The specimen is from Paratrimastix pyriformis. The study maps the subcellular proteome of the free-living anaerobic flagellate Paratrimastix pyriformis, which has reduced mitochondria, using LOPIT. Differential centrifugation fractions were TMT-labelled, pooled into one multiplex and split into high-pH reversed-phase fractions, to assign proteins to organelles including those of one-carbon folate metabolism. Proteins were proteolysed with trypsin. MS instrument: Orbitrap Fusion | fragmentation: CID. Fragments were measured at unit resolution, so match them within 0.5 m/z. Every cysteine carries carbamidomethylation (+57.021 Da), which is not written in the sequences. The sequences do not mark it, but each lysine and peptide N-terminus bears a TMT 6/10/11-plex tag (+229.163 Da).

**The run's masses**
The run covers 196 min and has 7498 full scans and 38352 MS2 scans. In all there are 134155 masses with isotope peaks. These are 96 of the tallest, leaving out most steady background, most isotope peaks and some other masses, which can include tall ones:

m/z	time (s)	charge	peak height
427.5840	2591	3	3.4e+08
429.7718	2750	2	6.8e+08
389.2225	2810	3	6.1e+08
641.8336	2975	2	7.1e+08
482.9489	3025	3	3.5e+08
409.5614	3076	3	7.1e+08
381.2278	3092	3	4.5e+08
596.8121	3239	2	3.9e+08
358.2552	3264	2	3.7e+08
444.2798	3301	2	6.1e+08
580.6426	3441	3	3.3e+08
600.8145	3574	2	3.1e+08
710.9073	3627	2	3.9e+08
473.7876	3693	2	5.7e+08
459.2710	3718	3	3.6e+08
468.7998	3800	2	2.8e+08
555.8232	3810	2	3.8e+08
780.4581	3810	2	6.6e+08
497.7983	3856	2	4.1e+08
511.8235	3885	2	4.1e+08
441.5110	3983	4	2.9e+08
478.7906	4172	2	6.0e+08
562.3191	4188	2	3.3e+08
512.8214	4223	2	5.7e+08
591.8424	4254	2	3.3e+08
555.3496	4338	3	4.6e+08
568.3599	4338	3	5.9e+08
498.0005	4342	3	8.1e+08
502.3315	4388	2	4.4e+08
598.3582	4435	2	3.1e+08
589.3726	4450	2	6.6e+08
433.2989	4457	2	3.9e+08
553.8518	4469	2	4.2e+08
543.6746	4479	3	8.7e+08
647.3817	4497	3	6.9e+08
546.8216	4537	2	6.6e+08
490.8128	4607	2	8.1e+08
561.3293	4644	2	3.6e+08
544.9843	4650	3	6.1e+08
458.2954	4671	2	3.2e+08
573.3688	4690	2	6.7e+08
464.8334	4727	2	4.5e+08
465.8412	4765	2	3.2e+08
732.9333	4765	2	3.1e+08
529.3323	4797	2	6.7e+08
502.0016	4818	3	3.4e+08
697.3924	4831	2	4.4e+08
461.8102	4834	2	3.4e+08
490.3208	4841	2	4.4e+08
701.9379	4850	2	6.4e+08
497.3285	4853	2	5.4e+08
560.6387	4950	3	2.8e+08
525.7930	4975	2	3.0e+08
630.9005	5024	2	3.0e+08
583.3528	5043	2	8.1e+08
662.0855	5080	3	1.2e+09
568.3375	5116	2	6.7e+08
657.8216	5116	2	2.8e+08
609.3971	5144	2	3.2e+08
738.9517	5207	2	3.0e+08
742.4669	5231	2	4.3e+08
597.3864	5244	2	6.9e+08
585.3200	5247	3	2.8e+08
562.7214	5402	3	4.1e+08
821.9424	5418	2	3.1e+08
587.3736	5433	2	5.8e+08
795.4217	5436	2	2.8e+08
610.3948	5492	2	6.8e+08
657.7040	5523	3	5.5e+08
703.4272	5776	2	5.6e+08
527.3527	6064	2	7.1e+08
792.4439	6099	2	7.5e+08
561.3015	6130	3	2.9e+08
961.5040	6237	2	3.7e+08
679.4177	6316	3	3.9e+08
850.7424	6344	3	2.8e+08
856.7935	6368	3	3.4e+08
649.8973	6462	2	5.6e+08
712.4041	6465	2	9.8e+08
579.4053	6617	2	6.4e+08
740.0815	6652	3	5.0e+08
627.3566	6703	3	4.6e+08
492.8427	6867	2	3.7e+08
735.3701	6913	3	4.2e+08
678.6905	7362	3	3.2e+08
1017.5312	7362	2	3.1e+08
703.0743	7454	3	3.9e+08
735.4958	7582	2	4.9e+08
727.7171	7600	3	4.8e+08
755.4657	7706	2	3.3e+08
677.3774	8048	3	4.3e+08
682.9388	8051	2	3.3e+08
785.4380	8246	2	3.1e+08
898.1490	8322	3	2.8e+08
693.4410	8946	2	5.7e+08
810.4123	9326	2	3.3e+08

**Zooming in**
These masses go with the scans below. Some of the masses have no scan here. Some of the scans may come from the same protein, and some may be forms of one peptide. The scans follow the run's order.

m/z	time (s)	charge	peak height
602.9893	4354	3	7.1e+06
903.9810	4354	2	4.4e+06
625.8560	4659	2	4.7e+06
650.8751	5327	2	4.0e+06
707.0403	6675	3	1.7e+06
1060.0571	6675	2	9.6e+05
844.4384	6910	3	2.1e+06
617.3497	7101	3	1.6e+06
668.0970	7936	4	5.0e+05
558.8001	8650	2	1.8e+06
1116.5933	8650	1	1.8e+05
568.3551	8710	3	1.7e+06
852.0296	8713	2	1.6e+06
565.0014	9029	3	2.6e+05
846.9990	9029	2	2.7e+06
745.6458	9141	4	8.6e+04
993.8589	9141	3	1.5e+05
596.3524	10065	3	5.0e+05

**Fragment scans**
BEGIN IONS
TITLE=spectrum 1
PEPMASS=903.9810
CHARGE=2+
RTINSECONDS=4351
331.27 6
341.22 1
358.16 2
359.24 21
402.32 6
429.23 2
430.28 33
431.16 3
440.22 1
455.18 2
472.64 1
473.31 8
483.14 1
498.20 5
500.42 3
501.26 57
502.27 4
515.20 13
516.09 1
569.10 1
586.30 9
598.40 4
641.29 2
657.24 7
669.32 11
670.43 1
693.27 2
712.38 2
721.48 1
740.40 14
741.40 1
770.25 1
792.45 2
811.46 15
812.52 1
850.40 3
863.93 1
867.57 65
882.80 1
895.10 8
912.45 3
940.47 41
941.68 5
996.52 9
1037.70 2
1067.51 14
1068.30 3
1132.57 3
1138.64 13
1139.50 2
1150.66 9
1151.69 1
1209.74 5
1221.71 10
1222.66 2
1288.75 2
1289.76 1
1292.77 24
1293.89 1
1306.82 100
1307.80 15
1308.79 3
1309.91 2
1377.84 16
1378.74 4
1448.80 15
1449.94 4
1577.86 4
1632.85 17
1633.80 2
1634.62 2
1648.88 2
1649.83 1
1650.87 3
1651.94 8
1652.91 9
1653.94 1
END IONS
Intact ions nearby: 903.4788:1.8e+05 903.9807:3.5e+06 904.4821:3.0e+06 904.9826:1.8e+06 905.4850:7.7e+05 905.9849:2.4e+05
Assignment: EAAPAAAEPIAAPQDR
Confidence in the match: confident
Source protein: 5'-3' exoribonuclease (PAPYR_5713, A0ABQ8UGZ1)
Labelled peaks:
515.20  y4
586.30  y5
657.24  y6
867.57  y8
996.52  y9
1067.51  y10
1138.64  y11
1209.74  y12
1306.82  y13
1377.84  y14
1448.80  y15
359.24  b1
430.28  b2
501.26  b3
598.40  b4
669.32  b5
740.40  b6
811.46  b7
940.47  b8
1037.70  b9
1150.66  b10
1221.71  b11
1292.77  b12
1632.85  b15
498.20  y4-NH3
850.40  y8-NH3
1288.75  y13-H2O
1132.57  b10-H2O
331.27  a1
402.32  a2
473.31  a3
912.45  a8
895.10  parent-H2O^2+
431.16  b2 iso1
502.27  b3 iso1
516.09  y4 iso1
670.43  b5 iso1
741.40  b6 iso1
812.52  b7 iso1
1139.50  y11 iso1
1151.69  b10 iso1
1222.66  b11 iso1
1293.89  b12 iso1
1307.80  y13 iso1
1378.74  y14 iso1
1449.94  y15 iso1
1633.80  b15 iso1

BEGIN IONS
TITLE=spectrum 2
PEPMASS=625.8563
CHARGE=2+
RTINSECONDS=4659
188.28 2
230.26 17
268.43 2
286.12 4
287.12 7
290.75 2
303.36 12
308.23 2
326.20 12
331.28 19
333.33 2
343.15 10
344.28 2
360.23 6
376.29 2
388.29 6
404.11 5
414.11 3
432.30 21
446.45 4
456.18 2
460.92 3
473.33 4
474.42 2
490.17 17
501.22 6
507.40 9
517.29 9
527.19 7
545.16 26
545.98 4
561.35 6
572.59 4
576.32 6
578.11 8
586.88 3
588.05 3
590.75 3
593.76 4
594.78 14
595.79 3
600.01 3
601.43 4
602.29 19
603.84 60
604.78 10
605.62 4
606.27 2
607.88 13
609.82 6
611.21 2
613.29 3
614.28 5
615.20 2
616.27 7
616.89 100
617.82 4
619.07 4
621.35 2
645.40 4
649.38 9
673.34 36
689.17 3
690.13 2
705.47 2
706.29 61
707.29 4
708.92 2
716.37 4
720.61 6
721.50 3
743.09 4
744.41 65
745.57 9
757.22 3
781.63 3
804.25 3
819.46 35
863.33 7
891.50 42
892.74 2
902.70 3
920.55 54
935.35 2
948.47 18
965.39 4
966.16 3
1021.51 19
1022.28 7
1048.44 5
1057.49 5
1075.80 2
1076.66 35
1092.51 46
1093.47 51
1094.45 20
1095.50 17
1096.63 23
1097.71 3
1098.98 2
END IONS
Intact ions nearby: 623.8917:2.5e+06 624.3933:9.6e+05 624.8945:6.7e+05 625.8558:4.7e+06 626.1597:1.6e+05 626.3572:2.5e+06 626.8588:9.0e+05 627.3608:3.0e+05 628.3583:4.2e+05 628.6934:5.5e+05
Assignment: TTLGAAFGQR
Confidence in the match: confident
Source protein: Ras-related protein Rab-24 (PAPYR_10493, A0ABQ8U8H4)
Labelled peaks:
360.23  y3
507.40  y4
649.38  y6
706.29  y7
819.46  y8
920.55  y9
331.28  b1
432.30  b2
545.16  b3
602.29  b4
673.34  b5
744.41  b6
891.50  b7
948.47  b8
1076.66  b9
286.12  y2-NH3
343.15  y3-NH3
490.17  y4-NH3
517.29  a3
303.36  y2 or a1
616.89  parent-H2O^2+
545.98  b3 iso1
707.29  y7 iso1
745.57  b6 iso1

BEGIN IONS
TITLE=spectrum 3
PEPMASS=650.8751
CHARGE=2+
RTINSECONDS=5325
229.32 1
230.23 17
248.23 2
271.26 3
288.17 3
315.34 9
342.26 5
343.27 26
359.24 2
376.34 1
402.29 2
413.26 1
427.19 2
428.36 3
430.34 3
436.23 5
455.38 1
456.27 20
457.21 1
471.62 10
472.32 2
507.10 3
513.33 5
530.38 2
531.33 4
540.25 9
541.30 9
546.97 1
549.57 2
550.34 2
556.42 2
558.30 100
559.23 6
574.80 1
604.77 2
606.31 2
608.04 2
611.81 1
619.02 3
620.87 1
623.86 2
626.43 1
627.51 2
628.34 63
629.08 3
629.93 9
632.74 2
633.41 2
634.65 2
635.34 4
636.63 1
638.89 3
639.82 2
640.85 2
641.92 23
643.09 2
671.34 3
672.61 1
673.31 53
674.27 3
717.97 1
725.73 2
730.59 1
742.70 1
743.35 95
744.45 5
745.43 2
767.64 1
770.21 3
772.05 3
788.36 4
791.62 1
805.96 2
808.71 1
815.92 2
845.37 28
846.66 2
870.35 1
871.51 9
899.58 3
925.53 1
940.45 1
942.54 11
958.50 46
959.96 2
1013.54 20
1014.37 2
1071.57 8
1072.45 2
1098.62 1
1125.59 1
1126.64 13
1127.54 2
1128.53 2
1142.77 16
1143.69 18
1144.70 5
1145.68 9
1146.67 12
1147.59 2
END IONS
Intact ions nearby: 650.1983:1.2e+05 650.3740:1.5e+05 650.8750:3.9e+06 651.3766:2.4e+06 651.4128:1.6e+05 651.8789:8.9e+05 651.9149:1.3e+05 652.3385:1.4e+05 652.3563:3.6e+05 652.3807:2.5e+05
Assignment: LLGDDQAALR
Confidence in the match: confident
Source protein: Membrane-associated apoptosis protein (PAPYR_1946, A0ABQ8UUG7)
Labelled peaks:
288.17  y2
359.24  y3
430.34  y4
558.30  y5
673.31  y6
788.36  y7
845.37  y8
958.50  y9
343.27  b1
456.27  b2
513.33  b3
628.34  b4
743.35  b5
871.51  b6
942.54  b7
1013.54  b8
1126.64  b9
342.26  y3-NH3
315.34  a1
428.36  a2
641.92  parent-H2O^2+
457.21  b2 iso1
559.23  y5 iso1
674.27  y6 iso1
744.45  b5 iso1
1014.37  b8 iso1
1127.54  b9 iso1

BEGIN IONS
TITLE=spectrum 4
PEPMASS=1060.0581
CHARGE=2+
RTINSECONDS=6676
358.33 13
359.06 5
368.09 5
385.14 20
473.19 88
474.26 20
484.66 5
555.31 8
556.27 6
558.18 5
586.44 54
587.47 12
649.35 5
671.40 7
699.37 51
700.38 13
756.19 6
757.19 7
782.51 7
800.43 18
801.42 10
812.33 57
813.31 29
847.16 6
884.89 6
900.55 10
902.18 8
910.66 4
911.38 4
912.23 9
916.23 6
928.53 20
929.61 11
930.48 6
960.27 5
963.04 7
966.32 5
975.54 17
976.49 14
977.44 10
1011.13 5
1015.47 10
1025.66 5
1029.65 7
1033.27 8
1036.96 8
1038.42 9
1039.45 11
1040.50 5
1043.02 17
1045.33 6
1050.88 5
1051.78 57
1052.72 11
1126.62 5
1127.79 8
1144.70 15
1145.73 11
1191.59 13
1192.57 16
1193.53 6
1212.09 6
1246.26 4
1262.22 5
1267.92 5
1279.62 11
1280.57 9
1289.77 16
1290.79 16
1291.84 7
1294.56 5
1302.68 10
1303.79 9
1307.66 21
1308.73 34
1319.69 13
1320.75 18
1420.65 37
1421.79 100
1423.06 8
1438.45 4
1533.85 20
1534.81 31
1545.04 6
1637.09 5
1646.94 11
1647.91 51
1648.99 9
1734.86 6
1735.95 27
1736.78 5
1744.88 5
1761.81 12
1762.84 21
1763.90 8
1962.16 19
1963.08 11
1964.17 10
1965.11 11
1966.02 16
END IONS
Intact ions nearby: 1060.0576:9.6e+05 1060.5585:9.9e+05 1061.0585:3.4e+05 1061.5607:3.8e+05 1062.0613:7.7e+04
Assignment: QDLITQESYPCAVPLR
Confidence in the match: confident
Source protein: Ras-related protein Rab-24 (PAPYR_10493, A0ABQ8U8H4)
Labelled peaks:
385.14  y3
555.31  y5
812.33  y7
975.54  y8
1191.59  y10
1319.69  y11
1420.65  y12
1533.85  y13
1646.94  y14
1761.81  y15
358.33  b1
473.19  b2
586.44  b3
699.37  b4
800.43  b5
928.53  b6
1144.70  b8
1307.66  b9
1734.86  b13
1302.68  y11-NH3
1744.88  y15-NH3
782.51  b5-H2O
911.38  b6-NH3
1039.45  b7-H2O
1126.62  b8-H2O
558.18  a3
671.40  a4
900.55  a6
1029.65  a7
1279.62  a9
474.26  b2 iso1
587.47  b3 iso1
700.38  b4 iso1
801.42  b5 iso1
813.31  y7 iso1
929.61  b6 iso1
1145.73  b8 iso1
1303.79  y11-NH3 iso1

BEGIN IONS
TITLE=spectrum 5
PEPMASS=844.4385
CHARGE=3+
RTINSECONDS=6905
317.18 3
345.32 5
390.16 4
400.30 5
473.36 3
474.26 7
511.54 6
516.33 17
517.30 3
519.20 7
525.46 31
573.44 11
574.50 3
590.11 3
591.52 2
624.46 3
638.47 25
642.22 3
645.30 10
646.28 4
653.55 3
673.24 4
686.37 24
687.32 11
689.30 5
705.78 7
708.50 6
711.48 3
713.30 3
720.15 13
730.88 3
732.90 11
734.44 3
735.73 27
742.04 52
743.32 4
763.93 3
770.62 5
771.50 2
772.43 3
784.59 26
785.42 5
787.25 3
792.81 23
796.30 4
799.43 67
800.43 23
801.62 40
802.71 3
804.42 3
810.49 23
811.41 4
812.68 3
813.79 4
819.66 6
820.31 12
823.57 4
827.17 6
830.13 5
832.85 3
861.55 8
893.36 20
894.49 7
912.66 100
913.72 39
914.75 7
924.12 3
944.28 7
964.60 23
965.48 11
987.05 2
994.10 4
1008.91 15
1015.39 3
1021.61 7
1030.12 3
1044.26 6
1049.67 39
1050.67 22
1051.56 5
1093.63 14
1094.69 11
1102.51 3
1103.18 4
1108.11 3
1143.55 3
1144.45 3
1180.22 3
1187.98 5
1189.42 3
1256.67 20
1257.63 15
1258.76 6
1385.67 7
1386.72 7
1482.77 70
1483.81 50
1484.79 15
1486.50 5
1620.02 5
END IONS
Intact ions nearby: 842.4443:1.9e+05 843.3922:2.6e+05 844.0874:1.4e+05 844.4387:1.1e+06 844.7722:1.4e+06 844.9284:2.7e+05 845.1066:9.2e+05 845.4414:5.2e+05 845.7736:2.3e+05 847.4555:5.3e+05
Assignment: DEVLLIHPEYEATFEAQAAR
Confidence in the match: confident
Source protein: Membrane-associated apoptosis protein (PAPYR_1946, A0ABQ8UUG7)
Labelled peaks:
516.33  y5
645.30  y6
893.36  y8
964.60  y9
1093.63  y10
1256.67  y11
1385.67  y12
1482.77  y13
742.04  y13^2+
810.49  y14^2+
345.32  b1
474.26  b2
573.44  b3
686.37  b4
799.43  b5
912.66  b6
1049.67  b7
525.46  b7^2+
638.47  b9^2+
720.15  b10^2+
784.59  b11^2+
820.31  b12^2+
1008.91  b15^2+
1044.26  b16^2+
1108.11  b17^2+
732.90  y13-H2O^2+
801.62  y14-H2O^2+
517.30  y5 iso1
574.50  b3 iso1
646.28  y6 iso1
687.32  b4 iso1
800.43  b5 iso1
894.49  y8 iso1
913.72  b6 iso1
965.48  y9 iso1
1050.67  b7 iso1
1094.69  y10 iso1
1257.63  y11 iso1
1386.72  y12 iso1
1483.81  y13 iso1

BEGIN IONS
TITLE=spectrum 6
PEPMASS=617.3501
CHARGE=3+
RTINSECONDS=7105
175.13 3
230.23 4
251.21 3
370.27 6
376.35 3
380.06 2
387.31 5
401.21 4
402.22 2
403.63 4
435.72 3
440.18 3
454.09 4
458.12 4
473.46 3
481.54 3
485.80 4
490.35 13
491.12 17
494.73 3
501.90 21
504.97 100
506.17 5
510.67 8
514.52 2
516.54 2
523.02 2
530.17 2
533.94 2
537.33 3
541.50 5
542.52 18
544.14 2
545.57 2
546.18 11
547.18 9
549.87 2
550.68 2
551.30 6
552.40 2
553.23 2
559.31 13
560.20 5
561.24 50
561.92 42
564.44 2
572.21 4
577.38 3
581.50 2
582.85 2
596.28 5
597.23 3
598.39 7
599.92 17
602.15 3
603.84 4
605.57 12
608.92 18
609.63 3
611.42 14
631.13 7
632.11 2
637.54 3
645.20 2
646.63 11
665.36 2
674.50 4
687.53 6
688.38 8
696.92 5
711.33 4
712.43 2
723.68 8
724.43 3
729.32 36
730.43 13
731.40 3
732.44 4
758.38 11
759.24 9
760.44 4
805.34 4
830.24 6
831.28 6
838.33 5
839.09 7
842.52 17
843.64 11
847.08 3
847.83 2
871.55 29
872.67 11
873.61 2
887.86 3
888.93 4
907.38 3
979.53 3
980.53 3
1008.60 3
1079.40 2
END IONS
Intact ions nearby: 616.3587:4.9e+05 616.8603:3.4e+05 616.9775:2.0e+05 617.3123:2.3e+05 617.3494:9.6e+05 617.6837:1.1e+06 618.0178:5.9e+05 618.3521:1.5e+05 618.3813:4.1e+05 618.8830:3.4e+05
Assignment: SLEQALHLLGTAPDR
Confidence in the match: confident
Source protein: Membrane-associated apoptosis protein (PAPYR_1946, A0ABQ8UUG7)
Labelled peaks:
175.13  y1
729.32  y7
842.52  y8
979.53  y9
490.35  y9^2+
871.55  b6
1008.60  b7
504.97  b7^2+
561.24  b8^2+
696.92  b11^2+
732.44  b12^2+
608.92  b9-H2O^2+
723.68  b12-H2O^2+
559.31  y5 or b3
646.63  b10^2+ or y12^2+
688.38  b11-NH3^2+ or b11-H2O^2+
758.38  b5 or y14-H2O^2+
611.42  parent-H2O^3+
730.43  y7 iso1
843.64  y8 iso1
872.67  b6 iso1

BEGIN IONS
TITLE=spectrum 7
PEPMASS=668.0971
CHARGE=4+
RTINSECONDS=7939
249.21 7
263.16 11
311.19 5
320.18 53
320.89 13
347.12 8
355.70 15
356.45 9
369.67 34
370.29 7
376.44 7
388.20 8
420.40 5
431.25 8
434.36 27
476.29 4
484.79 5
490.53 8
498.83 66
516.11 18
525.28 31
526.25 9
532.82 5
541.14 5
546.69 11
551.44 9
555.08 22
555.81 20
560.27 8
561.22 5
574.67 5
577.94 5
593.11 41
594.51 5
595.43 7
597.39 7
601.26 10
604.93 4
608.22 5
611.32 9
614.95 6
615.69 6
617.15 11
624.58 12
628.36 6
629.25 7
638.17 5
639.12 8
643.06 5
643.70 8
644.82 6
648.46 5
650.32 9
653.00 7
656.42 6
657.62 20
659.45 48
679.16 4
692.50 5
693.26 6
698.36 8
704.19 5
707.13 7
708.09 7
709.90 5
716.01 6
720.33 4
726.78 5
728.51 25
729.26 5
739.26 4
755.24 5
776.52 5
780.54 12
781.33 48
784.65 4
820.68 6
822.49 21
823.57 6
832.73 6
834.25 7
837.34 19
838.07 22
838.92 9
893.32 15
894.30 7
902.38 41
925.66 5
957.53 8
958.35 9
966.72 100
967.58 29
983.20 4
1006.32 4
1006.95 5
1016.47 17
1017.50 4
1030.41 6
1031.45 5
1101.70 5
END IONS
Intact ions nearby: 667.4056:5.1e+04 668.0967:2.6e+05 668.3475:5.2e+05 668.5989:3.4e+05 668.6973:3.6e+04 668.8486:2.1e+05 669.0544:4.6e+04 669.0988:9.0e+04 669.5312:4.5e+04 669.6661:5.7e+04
Assignment: TGHNVEELFQAIAHAYVEQQR
Confidence in the match: confident
Source protein: Ras-related protein Rab-24 (PAPYR_10493, A0ABQ8U8H4)
Labelled peaks:
431.25  y3
560.27  y4
659.45  y5
822.49  y6
1030.41  y8
516.11  y8^2+
1101.70  y9
551.44  y9^2+
643.70  y11^2+
781.33  y13^2+
837.34  y14^2+
902.38  y15^2+
966.72  y16^2+
1016.47  y17^2+
388.20  b2
525.28  b3
263.16  b3^2+
320.18  b4^2+
369.67  b5^2+
434.36  b6^2+
498.83  b7^2+
728.51  b11^2+
593.11  b14^3+
957.53  y16-H2O^2+
893.32  y7 or y15-H2O^2+
526.25  b3 iso1
823.57  y6 iso1

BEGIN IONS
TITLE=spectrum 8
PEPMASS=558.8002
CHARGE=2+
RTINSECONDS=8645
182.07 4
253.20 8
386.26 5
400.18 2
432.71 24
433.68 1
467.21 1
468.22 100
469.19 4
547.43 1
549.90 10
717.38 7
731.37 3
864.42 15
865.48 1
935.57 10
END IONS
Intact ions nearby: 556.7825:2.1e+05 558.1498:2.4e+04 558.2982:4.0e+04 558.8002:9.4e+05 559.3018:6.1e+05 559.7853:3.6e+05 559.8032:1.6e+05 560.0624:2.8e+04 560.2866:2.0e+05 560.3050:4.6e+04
Assignment: GVPSFFAY
Confidence in the match: confident
Source protein: 5'-3' exoribonuclease (PAPYR_5713, A0ABQ8UGZ1)
Labelled peaks:
182.07  y1
253.20  y2
400.18  y3
731.37  y6
386.26  b2
717.38  b5
864.42  b6
935.57  b7
549.90  parent-H2O^2+
865.48  b6 iso1

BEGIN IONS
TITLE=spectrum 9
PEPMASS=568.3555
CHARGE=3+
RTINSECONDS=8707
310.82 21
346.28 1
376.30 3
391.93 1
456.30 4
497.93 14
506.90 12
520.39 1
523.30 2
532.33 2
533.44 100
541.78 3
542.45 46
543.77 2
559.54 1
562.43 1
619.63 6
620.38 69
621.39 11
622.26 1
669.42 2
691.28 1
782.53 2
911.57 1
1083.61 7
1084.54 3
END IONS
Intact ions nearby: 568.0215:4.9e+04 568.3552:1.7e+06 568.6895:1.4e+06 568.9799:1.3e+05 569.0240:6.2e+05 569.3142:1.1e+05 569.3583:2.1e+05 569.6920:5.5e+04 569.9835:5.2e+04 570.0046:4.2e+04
Assignment: ILNVLETAPFK
Confidence in the match: confident
Source protein: Membrane-associated apoptosis protein (PAPYR_1946, A0ABQ8UUG7)
Labelled peaks:
376.30  y1
523.30  y2
620.38  y3
310.82  y3^2+
456.30  b2
669.42  b4
782.53  b5
911.57  b6
506.90  b7^2+
1083.61  b8
497.93  b7-H2O^2+
533.44  b8-H2O^2+
542.45  b8^2+ or a3
621.39  y3 iso1
1084.54  b8 iso1

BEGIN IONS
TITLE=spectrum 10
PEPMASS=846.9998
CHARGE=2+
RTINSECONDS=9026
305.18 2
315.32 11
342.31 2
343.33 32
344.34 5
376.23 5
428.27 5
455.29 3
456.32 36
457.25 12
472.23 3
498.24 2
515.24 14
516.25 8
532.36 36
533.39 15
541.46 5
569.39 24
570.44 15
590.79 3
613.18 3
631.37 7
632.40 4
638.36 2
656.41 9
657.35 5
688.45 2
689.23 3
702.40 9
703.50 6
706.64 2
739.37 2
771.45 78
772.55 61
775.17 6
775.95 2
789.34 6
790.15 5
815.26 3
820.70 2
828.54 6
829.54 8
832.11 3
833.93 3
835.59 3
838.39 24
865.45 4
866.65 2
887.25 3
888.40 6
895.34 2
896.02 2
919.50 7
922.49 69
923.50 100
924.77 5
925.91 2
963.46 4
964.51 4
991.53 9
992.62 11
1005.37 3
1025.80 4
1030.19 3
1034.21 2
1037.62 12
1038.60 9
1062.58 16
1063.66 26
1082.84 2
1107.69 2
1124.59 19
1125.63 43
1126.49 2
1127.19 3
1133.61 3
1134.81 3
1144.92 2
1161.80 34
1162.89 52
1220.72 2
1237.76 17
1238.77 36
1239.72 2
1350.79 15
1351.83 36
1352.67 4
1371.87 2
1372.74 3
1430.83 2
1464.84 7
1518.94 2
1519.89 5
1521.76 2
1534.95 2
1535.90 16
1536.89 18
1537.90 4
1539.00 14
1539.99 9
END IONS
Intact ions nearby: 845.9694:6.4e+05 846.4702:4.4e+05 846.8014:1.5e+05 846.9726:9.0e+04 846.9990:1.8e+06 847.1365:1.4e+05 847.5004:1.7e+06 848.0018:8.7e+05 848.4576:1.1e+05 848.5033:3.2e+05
Assignment: LLLSDGYAVPLFR
Confidence in the match: confident
Source protein: Membrane-associated apoptosis protein (PAPYR_1946, A0ABQ8UUG7)
Labelled peaks:
532.36  y4
631.37  y5
702.40  y6
865.45  y7
922.49  y8
1037.62  y9
1124.59  y10
1237.76  y11
1350.79  y12
343.33  b1
456.32  b2
569.39  b3
656.41  b4
771.45  b5
828.54  b6
991.53  b7
1062.58  b8
1161.80  b9
1371.87  b11
1518.94  b12
305.18  y2-NH3
515.24  y4-NH3
1220.72  y11-NH3
315.32  a1
428.27  a2
541.46  a3
457.25  b2 iso1
533.39  y4 iso1
866.65  y7 iso1
1038.60  y9 iso1

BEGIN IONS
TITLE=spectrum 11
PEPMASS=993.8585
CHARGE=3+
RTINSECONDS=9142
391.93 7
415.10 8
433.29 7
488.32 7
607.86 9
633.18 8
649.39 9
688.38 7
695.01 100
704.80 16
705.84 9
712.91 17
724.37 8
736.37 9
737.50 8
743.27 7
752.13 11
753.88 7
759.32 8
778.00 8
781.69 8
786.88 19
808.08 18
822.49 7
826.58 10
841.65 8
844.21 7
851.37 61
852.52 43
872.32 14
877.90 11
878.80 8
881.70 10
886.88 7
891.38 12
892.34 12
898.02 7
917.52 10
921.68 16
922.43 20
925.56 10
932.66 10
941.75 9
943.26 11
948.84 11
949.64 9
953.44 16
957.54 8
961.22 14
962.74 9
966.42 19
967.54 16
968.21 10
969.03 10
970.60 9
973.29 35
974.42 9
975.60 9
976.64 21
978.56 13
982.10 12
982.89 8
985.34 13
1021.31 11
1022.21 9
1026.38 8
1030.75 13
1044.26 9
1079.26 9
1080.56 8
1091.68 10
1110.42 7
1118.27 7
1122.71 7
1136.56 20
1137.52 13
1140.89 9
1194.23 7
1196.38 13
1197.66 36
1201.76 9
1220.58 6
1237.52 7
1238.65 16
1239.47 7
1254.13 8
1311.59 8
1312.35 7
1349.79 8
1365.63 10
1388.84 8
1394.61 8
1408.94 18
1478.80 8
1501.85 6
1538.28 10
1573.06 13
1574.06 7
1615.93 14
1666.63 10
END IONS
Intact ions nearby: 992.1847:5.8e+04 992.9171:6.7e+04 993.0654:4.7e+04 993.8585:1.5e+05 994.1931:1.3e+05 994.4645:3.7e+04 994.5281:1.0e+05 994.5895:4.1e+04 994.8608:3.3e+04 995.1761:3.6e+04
Assignment: TVEEALTATNELIQTGLDPSNLAHGR
Confidence in the match: confident
Source protein: Membrane-associated apoptosis protein (PAPYR_1946, A0ABQ8UUG7)
Labelled peaks:
851.37  y8
966.42  y9
1136.56  y11
1237.52  y12
1365.63  y13
1478.80  y14
688.38  b4
759.32  b5
973.29  b7
695.01  b11^2+
1501.85  b12
922.43  b15^2+
1220.58  y12-NH3
808.08  b13^2+ or y23^3+
872.32  b6 or b14^2+
852.52  y8 iso1
974.42  b7 iso1
1137.52  y11 iso1

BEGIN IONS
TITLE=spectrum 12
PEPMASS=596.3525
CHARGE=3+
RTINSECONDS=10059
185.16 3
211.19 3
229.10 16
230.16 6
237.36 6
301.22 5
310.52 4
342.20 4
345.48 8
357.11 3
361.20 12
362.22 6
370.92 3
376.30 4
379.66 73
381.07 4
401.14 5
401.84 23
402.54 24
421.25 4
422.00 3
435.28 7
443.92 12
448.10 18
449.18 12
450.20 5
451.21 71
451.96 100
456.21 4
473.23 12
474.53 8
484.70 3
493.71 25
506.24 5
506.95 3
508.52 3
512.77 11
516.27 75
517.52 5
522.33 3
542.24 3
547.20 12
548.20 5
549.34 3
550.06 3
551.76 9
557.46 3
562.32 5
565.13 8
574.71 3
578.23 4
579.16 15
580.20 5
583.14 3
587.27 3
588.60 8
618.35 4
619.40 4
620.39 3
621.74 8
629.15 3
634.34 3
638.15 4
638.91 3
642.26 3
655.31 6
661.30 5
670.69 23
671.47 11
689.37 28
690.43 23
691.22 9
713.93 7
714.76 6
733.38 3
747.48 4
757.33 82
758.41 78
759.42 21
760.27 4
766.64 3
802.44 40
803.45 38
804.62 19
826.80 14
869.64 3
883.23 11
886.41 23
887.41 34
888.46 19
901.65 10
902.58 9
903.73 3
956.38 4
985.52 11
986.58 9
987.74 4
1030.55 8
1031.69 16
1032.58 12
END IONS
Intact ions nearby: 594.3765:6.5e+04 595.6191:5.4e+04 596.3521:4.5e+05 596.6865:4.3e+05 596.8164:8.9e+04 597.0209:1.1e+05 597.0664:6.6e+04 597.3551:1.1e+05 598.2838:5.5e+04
Assignment: ALFGALVEPLVSWR
Confidence in the match: confident
Source protein: Membrane-associated apoptosis protein (PAPYR_1946, A0ABQ8UUG7)
Labelled peaks:
361.20  y2
448.10  y3
547.20  y4
757.33  y6
379.66  y6^2+
886.41  y7
443.92  y7^2+
985.52  y8
493.71  y8^2+
301.22  b1
618.35  b4
689.37  b5
802.44  b6
401.84  b6^2+
451.21  b7^2+
1030.55  b8
516.27  b8^2+
670.69  b11^2+
642.26  y5-H2O
548.20  y4 iso1

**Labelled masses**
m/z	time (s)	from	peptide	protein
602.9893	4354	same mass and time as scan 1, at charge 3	EAAPAAAEPIAAPQDR	5'-3' exoribonuclease (A0ABQ8UGZ1)
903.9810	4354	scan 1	EAAPAAAEPIAAPQDR	5'-3' exoribonuclease (A0ABQ8UGZ1)
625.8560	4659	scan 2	TTLGAAFGQR	Ras-related protein Rab-24 (A0ABQ8U8H4)
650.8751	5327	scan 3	LLGDDQAALR	Membrane-associated apoptosis protein (A0ABQ8UUG7)
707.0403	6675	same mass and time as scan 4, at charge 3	QDLITQESYPCAVPLR	Ras-related protein Rab-24 (A0ABQ8U8H4)
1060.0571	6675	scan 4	QDLITQESYPCAVPLR	Ras-related protein Rab-24 (A0ABQ8U8H4)
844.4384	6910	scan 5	DEVLLIHPEYEATFEAQAAR	Membrane-associated apoptosis protein (A0ABQ8UUG7)
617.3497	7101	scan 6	SLEQALHLLGTAPDR	Membrane-associated apoptosis protein (A0ABQ8UUG7)
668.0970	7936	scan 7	TGHNVEELFQAIAHAYVEQQR	Ras-related protein Rab-24 (A0ABQ8U8H4)
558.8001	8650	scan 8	GVPSFFAY	5'-3' exoribonuclease (A0ABQ8UGZ1)
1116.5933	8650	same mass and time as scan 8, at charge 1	GVPSFFAY	5'-3' exoribonuclease (A0ABQ8UGZ1)
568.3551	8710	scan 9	ILNVLETAPFK	Membrane-associated apoptosis protein (A0ABQ8UUG7)
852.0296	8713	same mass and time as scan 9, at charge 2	ILNVLETAPFK	Membrane-associated apoptosis protein (A0ABQ8UUG7)
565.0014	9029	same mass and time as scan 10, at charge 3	LLLSDGYAVPLFR	Membrane-associated apoptosis protein (A0ABQ8UUG7)
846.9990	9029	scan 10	LLLSDGYAVPLFR	Membrane-associated apoptosis protein (A0ABQ8UUG7)
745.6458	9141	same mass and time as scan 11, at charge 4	TVEEALTATNELIQTGLDPSNLAHGR	Membrane-associated apoptosis protein (A0ABQ8UUG7)
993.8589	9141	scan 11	TVEEALTATNELIQTGLDPSNLAHGR	Membrane-associated apoptosis protein (A0ABQ8UUG7)
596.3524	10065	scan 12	ALFGALVEPLVSWR	Membrane-associated apoptosis protein (A0ABQ8UUG7)

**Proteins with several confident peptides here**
- Scans 1 and 8: 2 peptides of 5'-3' exoribonuclease (PAPYR_5713, A0ABQ8UGZ1). These scans cover residues 2-9 and 658-673 of its 1106 residues.
- Scans 2, 4 and 7: 3 peptides of Ras-related protein Rab-24 (PAPYR_10493, A0ABQ8U8H4). These scans cover residues 75-84, 158-173 and 193-213 of its 238 residues.
- Scans 3, 5, 6, 9, 10, 11 and 12: 7 peptides of Membrane-associated apoptosis protein (PAPYR_1946, A0ABQ8UUG7). These scans cover residues 138-174, 297-329, 370-384, 647-660 and 763-772 of its 1672 residues.